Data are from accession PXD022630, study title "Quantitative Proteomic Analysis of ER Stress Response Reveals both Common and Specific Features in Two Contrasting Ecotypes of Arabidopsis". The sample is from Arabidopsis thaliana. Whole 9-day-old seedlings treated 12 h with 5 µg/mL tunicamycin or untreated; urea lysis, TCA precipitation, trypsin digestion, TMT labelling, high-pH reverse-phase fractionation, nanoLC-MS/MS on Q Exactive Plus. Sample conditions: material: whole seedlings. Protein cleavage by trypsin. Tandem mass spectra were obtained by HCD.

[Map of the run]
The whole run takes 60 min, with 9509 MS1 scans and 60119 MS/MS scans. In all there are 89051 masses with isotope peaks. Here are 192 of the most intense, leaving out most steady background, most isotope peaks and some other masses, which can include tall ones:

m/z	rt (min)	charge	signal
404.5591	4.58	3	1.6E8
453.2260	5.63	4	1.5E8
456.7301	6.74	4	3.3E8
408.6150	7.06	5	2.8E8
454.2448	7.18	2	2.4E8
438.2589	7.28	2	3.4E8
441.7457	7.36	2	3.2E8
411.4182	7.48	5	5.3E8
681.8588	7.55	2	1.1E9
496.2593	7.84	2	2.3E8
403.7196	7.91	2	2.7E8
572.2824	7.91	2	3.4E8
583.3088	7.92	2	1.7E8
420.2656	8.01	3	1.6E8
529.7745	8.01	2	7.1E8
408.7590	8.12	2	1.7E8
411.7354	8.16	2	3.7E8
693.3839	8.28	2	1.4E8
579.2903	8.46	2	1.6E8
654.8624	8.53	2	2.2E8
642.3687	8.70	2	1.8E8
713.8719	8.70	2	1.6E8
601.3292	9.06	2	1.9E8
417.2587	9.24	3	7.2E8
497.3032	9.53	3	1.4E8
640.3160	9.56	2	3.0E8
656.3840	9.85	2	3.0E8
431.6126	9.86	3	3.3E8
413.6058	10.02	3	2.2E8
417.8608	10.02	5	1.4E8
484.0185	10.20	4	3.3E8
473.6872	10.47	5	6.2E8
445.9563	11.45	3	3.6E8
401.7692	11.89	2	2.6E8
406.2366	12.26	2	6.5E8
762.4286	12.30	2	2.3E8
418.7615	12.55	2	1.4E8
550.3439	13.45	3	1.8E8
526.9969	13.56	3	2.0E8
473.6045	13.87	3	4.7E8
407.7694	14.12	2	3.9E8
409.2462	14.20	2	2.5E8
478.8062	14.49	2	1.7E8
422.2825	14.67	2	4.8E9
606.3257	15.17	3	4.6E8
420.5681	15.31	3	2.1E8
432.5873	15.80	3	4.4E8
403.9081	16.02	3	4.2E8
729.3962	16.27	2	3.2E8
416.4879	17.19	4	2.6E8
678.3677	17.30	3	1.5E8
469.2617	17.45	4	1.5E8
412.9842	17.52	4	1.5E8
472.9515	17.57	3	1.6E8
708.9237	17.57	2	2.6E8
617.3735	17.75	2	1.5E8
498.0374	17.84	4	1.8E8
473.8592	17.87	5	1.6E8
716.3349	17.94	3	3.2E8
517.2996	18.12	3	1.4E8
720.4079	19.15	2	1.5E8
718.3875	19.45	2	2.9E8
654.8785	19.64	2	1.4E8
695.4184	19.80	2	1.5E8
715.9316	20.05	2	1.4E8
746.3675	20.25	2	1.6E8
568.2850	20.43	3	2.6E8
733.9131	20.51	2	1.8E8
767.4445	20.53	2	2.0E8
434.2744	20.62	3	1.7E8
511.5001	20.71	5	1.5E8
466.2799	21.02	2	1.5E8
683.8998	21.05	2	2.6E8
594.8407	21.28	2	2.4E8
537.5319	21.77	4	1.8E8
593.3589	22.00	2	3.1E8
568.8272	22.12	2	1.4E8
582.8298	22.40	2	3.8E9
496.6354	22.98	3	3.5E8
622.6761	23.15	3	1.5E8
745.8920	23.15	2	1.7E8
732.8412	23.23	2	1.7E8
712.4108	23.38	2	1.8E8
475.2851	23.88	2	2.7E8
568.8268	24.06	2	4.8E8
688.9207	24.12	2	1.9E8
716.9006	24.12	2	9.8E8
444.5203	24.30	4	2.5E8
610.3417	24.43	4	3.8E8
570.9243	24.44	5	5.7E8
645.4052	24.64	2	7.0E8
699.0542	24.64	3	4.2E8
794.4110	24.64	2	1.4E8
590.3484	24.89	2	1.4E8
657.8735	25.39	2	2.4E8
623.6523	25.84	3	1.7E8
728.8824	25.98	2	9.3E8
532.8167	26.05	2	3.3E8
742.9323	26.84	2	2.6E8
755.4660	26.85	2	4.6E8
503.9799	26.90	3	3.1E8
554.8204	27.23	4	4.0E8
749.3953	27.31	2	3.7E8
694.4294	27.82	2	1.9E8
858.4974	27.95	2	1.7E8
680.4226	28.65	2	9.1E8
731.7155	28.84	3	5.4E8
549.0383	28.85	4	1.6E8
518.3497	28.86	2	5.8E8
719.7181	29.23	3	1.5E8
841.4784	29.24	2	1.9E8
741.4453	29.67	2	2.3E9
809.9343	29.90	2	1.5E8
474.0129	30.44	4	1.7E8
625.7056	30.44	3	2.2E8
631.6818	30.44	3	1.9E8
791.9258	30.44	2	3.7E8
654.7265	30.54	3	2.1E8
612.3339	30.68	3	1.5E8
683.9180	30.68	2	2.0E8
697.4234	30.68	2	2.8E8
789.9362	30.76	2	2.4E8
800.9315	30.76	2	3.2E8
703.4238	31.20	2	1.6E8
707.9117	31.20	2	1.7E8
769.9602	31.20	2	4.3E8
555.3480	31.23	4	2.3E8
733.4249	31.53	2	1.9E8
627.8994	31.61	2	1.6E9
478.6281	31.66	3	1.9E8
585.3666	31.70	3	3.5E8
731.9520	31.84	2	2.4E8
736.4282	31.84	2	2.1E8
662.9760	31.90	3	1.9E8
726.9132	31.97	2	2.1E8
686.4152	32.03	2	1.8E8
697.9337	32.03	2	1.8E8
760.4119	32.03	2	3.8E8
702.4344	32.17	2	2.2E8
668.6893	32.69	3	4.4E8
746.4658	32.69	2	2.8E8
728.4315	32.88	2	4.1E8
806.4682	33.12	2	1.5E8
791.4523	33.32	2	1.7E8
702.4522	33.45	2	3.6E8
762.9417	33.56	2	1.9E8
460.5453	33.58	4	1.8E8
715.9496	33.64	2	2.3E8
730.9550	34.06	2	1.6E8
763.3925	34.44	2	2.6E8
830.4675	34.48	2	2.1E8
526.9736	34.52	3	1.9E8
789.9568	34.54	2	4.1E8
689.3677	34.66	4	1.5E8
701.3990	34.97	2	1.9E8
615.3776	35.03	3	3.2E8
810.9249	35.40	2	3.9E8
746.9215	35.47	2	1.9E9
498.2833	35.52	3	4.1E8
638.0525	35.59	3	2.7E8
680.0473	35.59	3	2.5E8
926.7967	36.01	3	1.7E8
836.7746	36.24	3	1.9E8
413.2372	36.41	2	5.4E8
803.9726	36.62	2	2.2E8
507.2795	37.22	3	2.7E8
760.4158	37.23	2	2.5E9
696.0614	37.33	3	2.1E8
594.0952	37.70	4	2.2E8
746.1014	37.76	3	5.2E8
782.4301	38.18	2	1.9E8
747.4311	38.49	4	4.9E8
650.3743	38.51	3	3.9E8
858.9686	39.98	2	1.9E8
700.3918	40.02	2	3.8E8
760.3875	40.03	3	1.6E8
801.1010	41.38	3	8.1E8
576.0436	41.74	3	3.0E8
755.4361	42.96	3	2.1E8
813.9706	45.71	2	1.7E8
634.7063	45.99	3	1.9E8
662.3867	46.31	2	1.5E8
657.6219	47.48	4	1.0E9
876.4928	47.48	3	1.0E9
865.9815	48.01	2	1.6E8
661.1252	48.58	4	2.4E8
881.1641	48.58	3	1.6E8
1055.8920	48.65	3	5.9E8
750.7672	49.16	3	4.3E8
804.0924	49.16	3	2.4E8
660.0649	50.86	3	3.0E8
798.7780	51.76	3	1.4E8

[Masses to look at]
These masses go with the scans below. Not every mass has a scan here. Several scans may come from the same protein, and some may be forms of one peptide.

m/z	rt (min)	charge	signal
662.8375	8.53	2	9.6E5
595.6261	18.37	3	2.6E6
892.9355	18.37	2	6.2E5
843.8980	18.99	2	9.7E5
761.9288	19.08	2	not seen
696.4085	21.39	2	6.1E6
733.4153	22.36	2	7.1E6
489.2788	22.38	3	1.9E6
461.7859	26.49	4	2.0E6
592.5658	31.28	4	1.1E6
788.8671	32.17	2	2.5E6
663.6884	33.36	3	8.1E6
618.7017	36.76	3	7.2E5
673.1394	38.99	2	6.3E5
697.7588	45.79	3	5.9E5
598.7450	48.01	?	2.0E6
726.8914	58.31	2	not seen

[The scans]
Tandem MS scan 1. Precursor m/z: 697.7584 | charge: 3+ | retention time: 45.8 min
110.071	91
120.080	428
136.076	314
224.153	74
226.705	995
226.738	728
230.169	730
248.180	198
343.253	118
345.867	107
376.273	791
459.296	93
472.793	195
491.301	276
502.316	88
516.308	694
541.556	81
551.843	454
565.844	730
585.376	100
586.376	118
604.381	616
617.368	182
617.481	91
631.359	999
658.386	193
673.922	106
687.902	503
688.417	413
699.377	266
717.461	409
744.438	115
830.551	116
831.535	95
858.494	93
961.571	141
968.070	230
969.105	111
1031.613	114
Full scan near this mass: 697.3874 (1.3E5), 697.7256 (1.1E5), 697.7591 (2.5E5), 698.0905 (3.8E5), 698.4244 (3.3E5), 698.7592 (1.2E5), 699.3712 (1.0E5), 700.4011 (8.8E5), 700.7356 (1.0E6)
Best hit: [TMT6plex]-DK[TMT6plex]LESVMLILDK[TMT6plex]
Posterior probability: 99%
Peak identities:
631.359 b7^2
376.273 y1
230.169 cleaved tag
565.844 b6^2
516.308 b5^2
604.381 y3
687.902 b8^2
717.461 y4
491.301 y2
472.793 b4^2
961.571 y6
586.376 y3-18
830.551 y5
744.438 b9^2
1031.613 b5
858.494 b11^2

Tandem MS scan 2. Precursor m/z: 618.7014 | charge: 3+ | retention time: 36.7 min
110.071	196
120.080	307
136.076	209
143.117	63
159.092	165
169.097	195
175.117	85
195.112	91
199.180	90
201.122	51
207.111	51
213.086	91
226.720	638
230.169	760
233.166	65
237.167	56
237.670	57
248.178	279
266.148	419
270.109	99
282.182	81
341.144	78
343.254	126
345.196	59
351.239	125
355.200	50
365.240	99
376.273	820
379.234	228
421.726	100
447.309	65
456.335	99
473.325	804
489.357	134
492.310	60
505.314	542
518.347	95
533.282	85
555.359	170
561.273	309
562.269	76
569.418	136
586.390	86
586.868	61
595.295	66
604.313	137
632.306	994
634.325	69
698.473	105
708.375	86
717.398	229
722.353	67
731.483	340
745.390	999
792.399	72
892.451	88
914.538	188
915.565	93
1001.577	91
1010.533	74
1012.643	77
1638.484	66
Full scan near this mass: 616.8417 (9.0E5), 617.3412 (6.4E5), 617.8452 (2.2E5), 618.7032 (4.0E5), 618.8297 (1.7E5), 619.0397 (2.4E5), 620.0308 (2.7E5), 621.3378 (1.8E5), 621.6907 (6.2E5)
Best hit: [TMT6plex]-DSEAIPPAIIIEK[TMT6plex]
Posterior probability: 99%
Peak identities:
745.390 b5
632.306 b4
376.273 y1
230.169 cleaved tag
505.314 y2
266.148 PPA internal
731.483 y4
561.273 b3
717.398 a5
379.234 AIPP internal
555.359 y8^2
604.313 a4
282.182 AIP internal
562.269 b3 iso1
1010.533 b8
492.310 PPAII internal
345.196 b1

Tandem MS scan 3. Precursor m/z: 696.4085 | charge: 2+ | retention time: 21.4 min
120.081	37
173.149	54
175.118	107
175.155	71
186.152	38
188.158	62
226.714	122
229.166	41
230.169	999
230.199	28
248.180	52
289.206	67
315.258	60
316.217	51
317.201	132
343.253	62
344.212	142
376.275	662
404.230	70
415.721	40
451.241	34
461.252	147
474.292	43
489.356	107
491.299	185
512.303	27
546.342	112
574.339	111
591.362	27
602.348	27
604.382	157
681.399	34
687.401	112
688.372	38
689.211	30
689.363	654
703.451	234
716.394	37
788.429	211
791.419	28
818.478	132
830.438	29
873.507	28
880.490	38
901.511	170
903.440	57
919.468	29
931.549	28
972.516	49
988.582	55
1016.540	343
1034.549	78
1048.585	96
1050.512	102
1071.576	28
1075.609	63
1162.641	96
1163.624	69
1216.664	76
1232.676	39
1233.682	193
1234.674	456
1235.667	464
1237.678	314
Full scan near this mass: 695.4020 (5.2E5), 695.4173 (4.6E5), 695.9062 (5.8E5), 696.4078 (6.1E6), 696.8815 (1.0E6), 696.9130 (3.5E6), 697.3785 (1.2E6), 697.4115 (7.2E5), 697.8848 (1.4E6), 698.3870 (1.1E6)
Best hit: [TMT6plex]-SSGIDVIDK[TMT6plex]
Posterior probability: 99%
Peak identities:
230.169 cleaved tag
376.275 y1
689.363 b5
1016.540 b8
703.451 y4
788.429 b6
491.299 y2
901.511 b7
604.382 y3
461.252 b3
818.478 y5
317.201 b1
687.401 prec-18^2
546.342 a4
574.339 b4
404.230 b2
289.206 a1
1075.609 y8
988.582 y7
931.549 y6
873.507 a7
Likely interfering peptide: [TMT6plex]-IMQNNAAVFR (2+, m/z 696.88): y1 175.118, b2 474.292, b3 602.348, b4 716.394, y7 791.419, b5 830.438, y8 919.468, b7 972.516, y9 1050.512, b8 1071.576

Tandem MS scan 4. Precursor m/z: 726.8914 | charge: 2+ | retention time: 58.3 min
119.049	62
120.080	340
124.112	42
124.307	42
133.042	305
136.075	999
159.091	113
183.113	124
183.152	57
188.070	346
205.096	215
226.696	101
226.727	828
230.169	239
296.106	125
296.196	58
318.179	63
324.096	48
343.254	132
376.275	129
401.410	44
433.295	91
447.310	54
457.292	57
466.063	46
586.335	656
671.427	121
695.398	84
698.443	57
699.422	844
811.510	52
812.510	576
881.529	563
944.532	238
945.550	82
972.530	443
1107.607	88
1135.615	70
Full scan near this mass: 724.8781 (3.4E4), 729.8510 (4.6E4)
Best hit: [TMT6plex]-IGGEILC[Carbamidomethyl]YIW
Posterior probability: 99%
Peak identities:
136.075 immonium Y
699.422 b5
586.335 b4
812.510 b6
972.530 b7
133.042 immonium C(cam)
230.169 cleaved tag
944.532 a7
205.096 y1
343.254 b1
296.106 C[Carbamidomethyl]Y-28 internal
671.427 a5
159.091 immonium W
1107.607 a8
945.550 a7 iso1
1135.615 b8
318.179 y2
457.292 b3
324.096 C[Carbamidomethyl]Y internal

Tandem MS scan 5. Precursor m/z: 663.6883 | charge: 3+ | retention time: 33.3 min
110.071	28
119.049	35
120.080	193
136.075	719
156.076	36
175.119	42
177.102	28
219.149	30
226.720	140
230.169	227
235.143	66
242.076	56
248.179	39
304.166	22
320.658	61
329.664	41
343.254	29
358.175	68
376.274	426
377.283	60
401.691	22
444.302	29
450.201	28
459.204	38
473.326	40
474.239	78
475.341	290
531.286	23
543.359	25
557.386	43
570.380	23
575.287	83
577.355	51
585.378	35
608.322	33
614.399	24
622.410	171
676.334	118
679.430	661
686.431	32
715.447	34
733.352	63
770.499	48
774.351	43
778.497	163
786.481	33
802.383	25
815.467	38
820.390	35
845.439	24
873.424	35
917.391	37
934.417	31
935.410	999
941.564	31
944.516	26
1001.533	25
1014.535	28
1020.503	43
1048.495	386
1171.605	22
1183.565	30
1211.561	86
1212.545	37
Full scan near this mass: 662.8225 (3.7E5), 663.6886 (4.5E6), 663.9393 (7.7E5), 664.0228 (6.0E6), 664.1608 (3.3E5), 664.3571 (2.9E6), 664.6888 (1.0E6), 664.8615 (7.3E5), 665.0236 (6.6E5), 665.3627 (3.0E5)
Best hit: [TMT6plex]-EDTTGSDLYVGFVK[TMT6plex]
Posterior probability: 99%
Peak identities:
935.410 b7
136.075 immonium Y
679.430 y4
376.274 y1
1048.495 b8
475.341 y2
230.169 cleaved tag
120.080 immonium F
622.410 y3
778.497 y5
676.334 b4
1211.561 b9
575.287 b3
474.239 b2
733.352 b5
377.283 y1 iso1
1020.503 a8
1212.545 b9 iso1
917.391 b7-18
820.390 b6
941.564 y6
1183.565 a9
802.383 b6-18
304.166 VGF internal

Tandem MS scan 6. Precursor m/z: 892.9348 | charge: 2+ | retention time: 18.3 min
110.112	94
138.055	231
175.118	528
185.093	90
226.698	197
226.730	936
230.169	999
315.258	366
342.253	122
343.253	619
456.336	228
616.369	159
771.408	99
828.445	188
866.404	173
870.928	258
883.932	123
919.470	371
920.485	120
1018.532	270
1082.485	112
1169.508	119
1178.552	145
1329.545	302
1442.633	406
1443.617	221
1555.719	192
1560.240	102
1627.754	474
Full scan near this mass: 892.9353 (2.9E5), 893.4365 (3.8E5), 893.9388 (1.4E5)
Best hit: [TMT6plex]-LLC[Carbamidomethyl]SSEVC[Carbamidomethyl]TTTER
Posterior probability: 99%
Peak identities:
230.169 cleaved tag
343.253 b1
175.118 y1
1442.633 y12
919.470 b6
315.258 a1
1329.545 y11
1018.532 b7
456.336 b2
1443.617 y12 iso1
866.404 y7
616.369 b3
1178.552 b8
883.932 prec-18^2
920.485 b6 iso1
1169.508 y10
1082.485 y9

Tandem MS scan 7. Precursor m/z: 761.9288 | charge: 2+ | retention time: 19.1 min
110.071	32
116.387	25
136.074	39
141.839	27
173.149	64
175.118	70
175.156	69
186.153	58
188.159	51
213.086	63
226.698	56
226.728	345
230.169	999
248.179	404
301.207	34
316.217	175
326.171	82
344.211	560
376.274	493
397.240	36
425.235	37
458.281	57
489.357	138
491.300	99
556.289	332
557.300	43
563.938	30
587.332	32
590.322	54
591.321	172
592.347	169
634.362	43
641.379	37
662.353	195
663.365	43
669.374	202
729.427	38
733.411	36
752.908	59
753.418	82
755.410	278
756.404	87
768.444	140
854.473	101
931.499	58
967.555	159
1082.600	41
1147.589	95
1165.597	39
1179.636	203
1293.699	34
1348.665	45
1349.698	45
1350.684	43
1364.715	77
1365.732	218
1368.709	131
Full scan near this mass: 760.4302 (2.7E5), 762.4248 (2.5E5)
Best hit: [TMT6plex]-NPDLVYTDK[TMT6plex]
Posterior probability: 99%
Peak identities:
230.169 cleaved tag
344.211 b1
376.274 y1
556.289 b3
755.410 y4
1179.636 y8
669.374 b4
316.217 a1
592.347 y3
967.555 y6
768.444 b5
854.473 y5
491.300 y2
1147.589 b8
756.404 y4 iso1
326.171 PDL internal
753.418 prec-17^2
213.086 PD internal
931.499 b6
590.322 y8^2
557.300 b3 iso1
136.074 immonium Y
425.235 PDLV internal
641.379 a4

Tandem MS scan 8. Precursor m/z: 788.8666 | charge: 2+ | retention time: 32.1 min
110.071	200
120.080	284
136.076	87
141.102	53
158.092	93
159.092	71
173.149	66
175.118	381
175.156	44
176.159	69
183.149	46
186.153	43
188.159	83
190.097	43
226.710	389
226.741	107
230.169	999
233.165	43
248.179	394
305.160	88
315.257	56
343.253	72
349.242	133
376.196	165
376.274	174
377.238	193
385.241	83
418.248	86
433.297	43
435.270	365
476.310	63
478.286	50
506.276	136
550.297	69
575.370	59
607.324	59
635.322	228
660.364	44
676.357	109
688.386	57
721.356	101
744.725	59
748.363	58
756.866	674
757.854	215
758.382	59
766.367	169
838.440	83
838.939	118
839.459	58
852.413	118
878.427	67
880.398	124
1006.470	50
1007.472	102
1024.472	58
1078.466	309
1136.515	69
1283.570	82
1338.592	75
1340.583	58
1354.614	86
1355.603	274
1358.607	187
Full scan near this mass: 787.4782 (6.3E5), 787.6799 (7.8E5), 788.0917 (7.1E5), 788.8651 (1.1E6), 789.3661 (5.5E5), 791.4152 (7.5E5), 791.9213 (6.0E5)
Best hit: [TMT6plex]-FEEMNM[Oxidation]DLFR
Posterior probability: 95%
Peak identities:
230.169 cleaved tag
756.866 prec-64^2
175.118 y1
435.270 y3
1078.466 b7-64
120.080 immonium F
635.322 b3
377.238 b1
766.367 b4
506.276 b2
349.242 a1
880.398 b5
852.413 a5
1007.472 y8-64
158.092 y1-17
305.160 y2-17
418.248 y3-17
1136.515 y9-64
550.297 y4
878.427 y7-64
607.324 a3
478.286 a2

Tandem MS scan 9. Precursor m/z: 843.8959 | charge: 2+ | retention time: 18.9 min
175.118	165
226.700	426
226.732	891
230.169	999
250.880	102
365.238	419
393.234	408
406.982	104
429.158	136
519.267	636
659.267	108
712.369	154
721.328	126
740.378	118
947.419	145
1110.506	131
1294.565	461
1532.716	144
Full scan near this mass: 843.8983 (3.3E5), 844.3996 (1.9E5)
Best hit: [TMT6plex]-YPSYPESN[Deamidated]GTWR
Posterior probability: 98%
Peak identities:
230.169 cleaved tag
519.267 y4
1294.565 y11
365.238 a1
393.234 b1
175.118 y1
947.419 y8
429.158 PESN[Deamidated] internal
721.328 y6
740.378 b4

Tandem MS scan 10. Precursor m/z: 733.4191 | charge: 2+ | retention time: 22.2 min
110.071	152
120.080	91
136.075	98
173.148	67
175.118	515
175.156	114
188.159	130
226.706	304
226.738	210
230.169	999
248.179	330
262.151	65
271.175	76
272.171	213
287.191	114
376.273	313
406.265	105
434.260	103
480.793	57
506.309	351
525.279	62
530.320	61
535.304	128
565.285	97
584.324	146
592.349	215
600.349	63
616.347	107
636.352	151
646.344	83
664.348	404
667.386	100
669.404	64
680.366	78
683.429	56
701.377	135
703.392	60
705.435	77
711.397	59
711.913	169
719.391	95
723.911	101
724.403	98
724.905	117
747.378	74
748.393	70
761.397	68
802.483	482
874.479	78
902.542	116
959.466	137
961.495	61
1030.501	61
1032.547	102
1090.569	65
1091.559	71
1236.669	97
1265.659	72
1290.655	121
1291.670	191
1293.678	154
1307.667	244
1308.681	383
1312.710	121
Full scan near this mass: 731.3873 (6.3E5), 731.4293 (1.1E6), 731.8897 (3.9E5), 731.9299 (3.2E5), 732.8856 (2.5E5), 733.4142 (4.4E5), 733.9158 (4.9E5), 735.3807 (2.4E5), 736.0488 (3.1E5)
Best hit: [TMT6plex]-GFTEPLSEK[TMT6plex]
Posterior probability: 99%
Peak identities:
230.169 cleaved tag
802.483 y5
664.348 b4
376.273 y1
592.349 y3
636.352 a4
535.304 b3
724.905 prec-17^2
287.191 b1
406.265 a2
434.260 b2
724.403 prec-18^2
120.080 immonium F
646.344 b4-18
874.479 b6
705.435 y4
1091.559 b8 iso1
761.397 b5
1090.569 b8
961.495 b7

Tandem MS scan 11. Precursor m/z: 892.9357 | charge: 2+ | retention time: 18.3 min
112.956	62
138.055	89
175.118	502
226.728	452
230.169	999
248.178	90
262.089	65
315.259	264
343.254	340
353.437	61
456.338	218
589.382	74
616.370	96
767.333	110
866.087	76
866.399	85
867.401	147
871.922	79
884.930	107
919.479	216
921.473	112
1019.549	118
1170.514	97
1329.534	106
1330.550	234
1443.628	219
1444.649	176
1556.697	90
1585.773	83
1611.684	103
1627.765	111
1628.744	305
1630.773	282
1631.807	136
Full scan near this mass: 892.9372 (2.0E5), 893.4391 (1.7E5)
The same precursor as scan 6 and at about the same time. Recurring here: scan 6's b1, b2, b3, b6, y1, y7 and y11.
Best hit: [TMT6plex]-LLC[Carbamidomethyl]SSEVC[Carbamidomethyl]TTTER
Posterior probability: 99%
Peak identities:
230.169 cleaved tag
175.118 y1
343.254 b1
315.259 a1
456.338 b2
919.479 b6
767.333 y6
1329.534 y11
616.370 b3
866.399 y7

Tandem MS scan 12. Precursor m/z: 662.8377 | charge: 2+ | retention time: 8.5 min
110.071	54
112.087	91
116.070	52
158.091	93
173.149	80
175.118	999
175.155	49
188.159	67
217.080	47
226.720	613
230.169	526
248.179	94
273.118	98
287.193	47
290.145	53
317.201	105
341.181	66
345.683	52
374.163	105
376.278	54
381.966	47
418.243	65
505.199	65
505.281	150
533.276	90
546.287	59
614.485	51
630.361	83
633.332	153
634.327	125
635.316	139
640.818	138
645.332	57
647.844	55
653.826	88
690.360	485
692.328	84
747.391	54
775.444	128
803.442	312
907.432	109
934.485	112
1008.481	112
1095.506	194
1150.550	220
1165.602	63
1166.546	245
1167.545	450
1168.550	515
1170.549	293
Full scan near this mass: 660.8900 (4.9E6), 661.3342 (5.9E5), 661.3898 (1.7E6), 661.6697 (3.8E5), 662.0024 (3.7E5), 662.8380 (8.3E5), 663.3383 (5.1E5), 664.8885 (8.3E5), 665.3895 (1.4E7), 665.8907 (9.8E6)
Best hit: [TMT6plex]-STSQGIMTDR
Posterior probability: 99%
Peak identities:
175.118 y1
230.169 cleaved tag
690.360 b5
803.442 b6
1150.550 b9
633.332 b4
505.281 b3
635.316 y5
775.444 a6
634.327 b4 iso1
1008.481 y9
934.485 b7
907.432 y8
374.163 y3-17
317.201 b1
273.118 y2-17
158.091 y1-17
112.087 immonium R-17
653.826 prec-18^2
692.328 y6
505.199 y4-17
418.243 b2
290.145 y2
217.080 TD internal

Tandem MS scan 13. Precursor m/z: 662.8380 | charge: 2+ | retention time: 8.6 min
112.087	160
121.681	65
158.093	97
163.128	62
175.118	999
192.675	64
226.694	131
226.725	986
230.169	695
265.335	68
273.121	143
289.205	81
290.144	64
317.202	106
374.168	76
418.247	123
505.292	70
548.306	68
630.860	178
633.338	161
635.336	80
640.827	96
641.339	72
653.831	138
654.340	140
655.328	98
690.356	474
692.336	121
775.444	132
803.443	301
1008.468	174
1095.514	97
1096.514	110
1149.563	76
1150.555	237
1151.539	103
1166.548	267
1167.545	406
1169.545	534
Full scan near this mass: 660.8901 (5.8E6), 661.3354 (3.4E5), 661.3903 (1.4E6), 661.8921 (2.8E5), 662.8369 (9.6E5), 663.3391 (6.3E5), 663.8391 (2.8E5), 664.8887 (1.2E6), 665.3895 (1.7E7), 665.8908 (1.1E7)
The same precursor as scan 12 and at about the same time. Shared peaks include that scan's b4, b5, b6, b9, y1, y2, y6 and y9.
Best hit: [TMT6plex]-STSQGIMTDR
Posterior probability: 99%
Peak identities:
175.118 y1
230.169 cleaved tag
690.356 b5
803.443 b6
1150.555 b9
1008.468 y9
633.338 b4
112.087 immonium R-17
273.121 y2-17
654.340 prec-18^2 iso1
653.831 prec-18^2
775.444 a6
418.247 b2
692.336 y6
317.202 b1
1151.539 b9 iso1
158.093 y1-17
289.205 a1
374.168 y3-17
290.144 y2

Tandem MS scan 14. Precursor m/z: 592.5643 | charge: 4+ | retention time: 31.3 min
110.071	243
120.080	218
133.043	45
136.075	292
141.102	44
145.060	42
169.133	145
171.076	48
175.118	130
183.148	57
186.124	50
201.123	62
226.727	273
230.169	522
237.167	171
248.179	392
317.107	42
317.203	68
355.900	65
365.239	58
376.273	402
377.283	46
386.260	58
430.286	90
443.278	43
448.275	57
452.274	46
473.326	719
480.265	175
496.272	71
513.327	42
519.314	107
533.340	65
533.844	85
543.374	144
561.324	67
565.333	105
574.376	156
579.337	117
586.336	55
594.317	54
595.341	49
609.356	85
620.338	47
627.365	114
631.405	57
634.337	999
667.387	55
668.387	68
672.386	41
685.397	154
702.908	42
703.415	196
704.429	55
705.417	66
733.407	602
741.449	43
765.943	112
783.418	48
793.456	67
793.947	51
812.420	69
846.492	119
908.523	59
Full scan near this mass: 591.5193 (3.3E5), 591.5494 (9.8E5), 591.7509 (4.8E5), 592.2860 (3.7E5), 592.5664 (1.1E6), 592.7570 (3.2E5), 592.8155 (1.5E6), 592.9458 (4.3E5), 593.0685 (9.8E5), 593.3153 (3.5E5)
Best hit: [TMT6plex]-FAADVLSGGDTSTNVETPK[TMT6plex]
Posterior probability: 99%
Peak identities:
634.337 b4
473.326 y2
733.407 b5
230.169 cleaved tag
376.273 y1
120.080 immonium F
703.415 y4
237.167 y2^2
574.376 y3
685.397 y4-18
846.492 b6
519.314 b3
705.417 a5
201.123 LS internal
448.275 b2
704.429 y4 iso1
377.283 y1 iso1
145.060 SG internal
317.107 SGGD internal

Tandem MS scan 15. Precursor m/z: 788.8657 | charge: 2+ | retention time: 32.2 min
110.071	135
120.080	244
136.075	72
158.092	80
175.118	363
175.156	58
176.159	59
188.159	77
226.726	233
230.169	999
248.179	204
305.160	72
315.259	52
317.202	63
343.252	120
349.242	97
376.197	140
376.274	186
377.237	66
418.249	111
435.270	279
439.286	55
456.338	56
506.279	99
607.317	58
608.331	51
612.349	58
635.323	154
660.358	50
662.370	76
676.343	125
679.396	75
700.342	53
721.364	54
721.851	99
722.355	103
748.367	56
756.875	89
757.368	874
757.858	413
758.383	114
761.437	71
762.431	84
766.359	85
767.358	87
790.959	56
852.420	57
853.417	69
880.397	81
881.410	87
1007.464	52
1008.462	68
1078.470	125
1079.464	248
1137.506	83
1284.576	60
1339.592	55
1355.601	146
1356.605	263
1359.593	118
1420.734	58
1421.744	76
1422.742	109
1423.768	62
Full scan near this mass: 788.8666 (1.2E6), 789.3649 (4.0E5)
Same precursor as scan 8 and at about the same time. Shared peaks include that scan's b1, b2, b3, b4, b5, y1 and y3.
Best hit: [TMT6plex]-FEEMNM[Oxidation]DLFR
Posterior probability: 95%
Peak identities:
230.169 cleaved tag
175.118 y1
435.270 y3
120.080 immonium F
635.323 b3
1078.470 b7-64
418.249 y3-17
506.279 b2
349.242 a1
756.875 prec-64^2
881.410 b5 iso1
766.359 b4
880.397 b5
158.092 y1-17
305.160 y2-17
377.237 b1
852.420 a5
1007.464 y8-64

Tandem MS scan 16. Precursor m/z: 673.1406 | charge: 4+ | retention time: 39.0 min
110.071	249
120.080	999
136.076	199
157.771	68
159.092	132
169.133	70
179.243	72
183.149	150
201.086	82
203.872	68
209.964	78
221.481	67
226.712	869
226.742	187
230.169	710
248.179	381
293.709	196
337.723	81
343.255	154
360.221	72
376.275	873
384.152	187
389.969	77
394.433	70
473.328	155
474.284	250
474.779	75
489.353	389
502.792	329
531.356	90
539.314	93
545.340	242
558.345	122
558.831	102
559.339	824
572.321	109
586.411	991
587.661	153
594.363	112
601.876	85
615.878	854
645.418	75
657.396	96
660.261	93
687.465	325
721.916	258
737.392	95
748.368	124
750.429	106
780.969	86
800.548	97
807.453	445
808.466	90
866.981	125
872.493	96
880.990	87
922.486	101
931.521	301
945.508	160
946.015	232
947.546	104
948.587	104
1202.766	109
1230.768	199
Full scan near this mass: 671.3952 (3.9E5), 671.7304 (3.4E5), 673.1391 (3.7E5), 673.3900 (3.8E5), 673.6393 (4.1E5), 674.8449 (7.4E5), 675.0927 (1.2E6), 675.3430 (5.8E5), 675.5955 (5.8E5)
Best hit: [TMT6plex]-NLSLISFIRSVTGDEIEIPK[TMT6plex]
Posterior probability: 90%
Other contenders: [TMT6plex]-RVPHLDGILPNGNFEITPLK[TMT6plex] isolated at M+1 10%
Another sequence also explains some of the peaks.
Peak identities, taking the likeliest candidate:
120.080 immonium F
586.411 y3
376.275 y1
230.169 cleaved tag
931.521 b15^2
293.709 y3^2
473.328 y2
780.969 b12^2

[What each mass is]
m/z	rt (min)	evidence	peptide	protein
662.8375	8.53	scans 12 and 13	[TMT6plex]-STSQGIMTDR	rps8
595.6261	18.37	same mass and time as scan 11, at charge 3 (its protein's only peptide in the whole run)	[TMT6plex]-LLC[Carbamidomethyl]SSEVC[Carbamidomethyl]TTTER	Endoplasmic reticulum transmembrane protein (A0A384KZX1) (rests on one peptide)
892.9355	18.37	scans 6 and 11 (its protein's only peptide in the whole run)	[TMT6plex]-LLC[Carbamidomethyl]SSEVC[Carbamidomethyl]TTTER	Endoplasmic reticulum transmembrane protein (A0A384KZX1) (rests on one peptide)
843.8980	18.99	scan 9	[TMT6plex]-YPSYPESN[Deamidated]GTWR	BAM3
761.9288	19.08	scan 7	[TMT6plex]-NPDLVYTDK[TMT6plex]	BAM3
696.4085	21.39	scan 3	[TMT6plex]-SSGIDVIDK[TMT6plex]	TIM50
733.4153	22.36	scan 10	[TMT6plex]-GFTEPLSEK[TMT6plex]	TIM50
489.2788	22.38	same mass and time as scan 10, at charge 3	[TMT6plex]-GFTEPLSEK[TMT6plex]	TIM50
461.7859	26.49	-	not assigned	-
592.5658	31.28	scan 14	[TMT6plex]-FAADVLSGGDTSTNVETPK[TMT6plex]	COG1
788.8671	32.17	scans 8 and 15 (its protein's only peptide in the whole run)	[TMT6plex]-FEEMNM[Oxidation]DLFR	HSP70-2 (or a close relative) (rests on one peptide)
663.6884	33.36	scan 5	[TMT6plex]-EDTTGSDLYVGFVK[TMT6plex]	BAM3
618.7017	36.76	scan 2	[TMT6plex]-DSEAIPPAIIIEK[TMT6plex]	COG1
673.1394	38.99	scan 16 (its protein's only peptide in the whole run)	[TMT6plex]-NLSLISFIRSVTGDEIEIPK[TMT6plex]	Myb-like domain-containing protein (A0A178UL41) (rests on one peptide)
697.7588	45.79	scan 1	[TMT6plex]-DK[TMT6plex]LESVMLILDK[TMT6plex]	COG1
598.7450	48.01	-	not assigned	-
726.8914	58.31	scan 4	[TMT6plex]-IGGEILC[Carbamidomethyl]YIW	rps8

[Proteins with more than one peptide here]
- Scans 1, 2 and 14: 3 peptides of Conserved oligomeric Golgi complex subunit 1 (COG1, Q9FFF3). These scans cover residues 330-341, 595-607 and 841-859 of its 1068 residues.
- Scans 3 and 10: 2 peptides of Mitochondrial import inner membrane translocase subunit TIM50 (TIM50, Q8VYE2). These scans cover residues 129-137 and 170-178 of its 376 residues.
- Scans 4, 12 and 13: 2 peptides of Small ribosomal subunit protein uS8c (rps8, P56801). These scans cover residues 109-118 and 125-134 of its 134 residues.
- Scans 5, 7 and 9: 3 peptides of Beta-amylase 3, chloroplastic (BAM3, O23553). These scans cover residues 192-200, 262-273 and 522-535 of its 548 residues.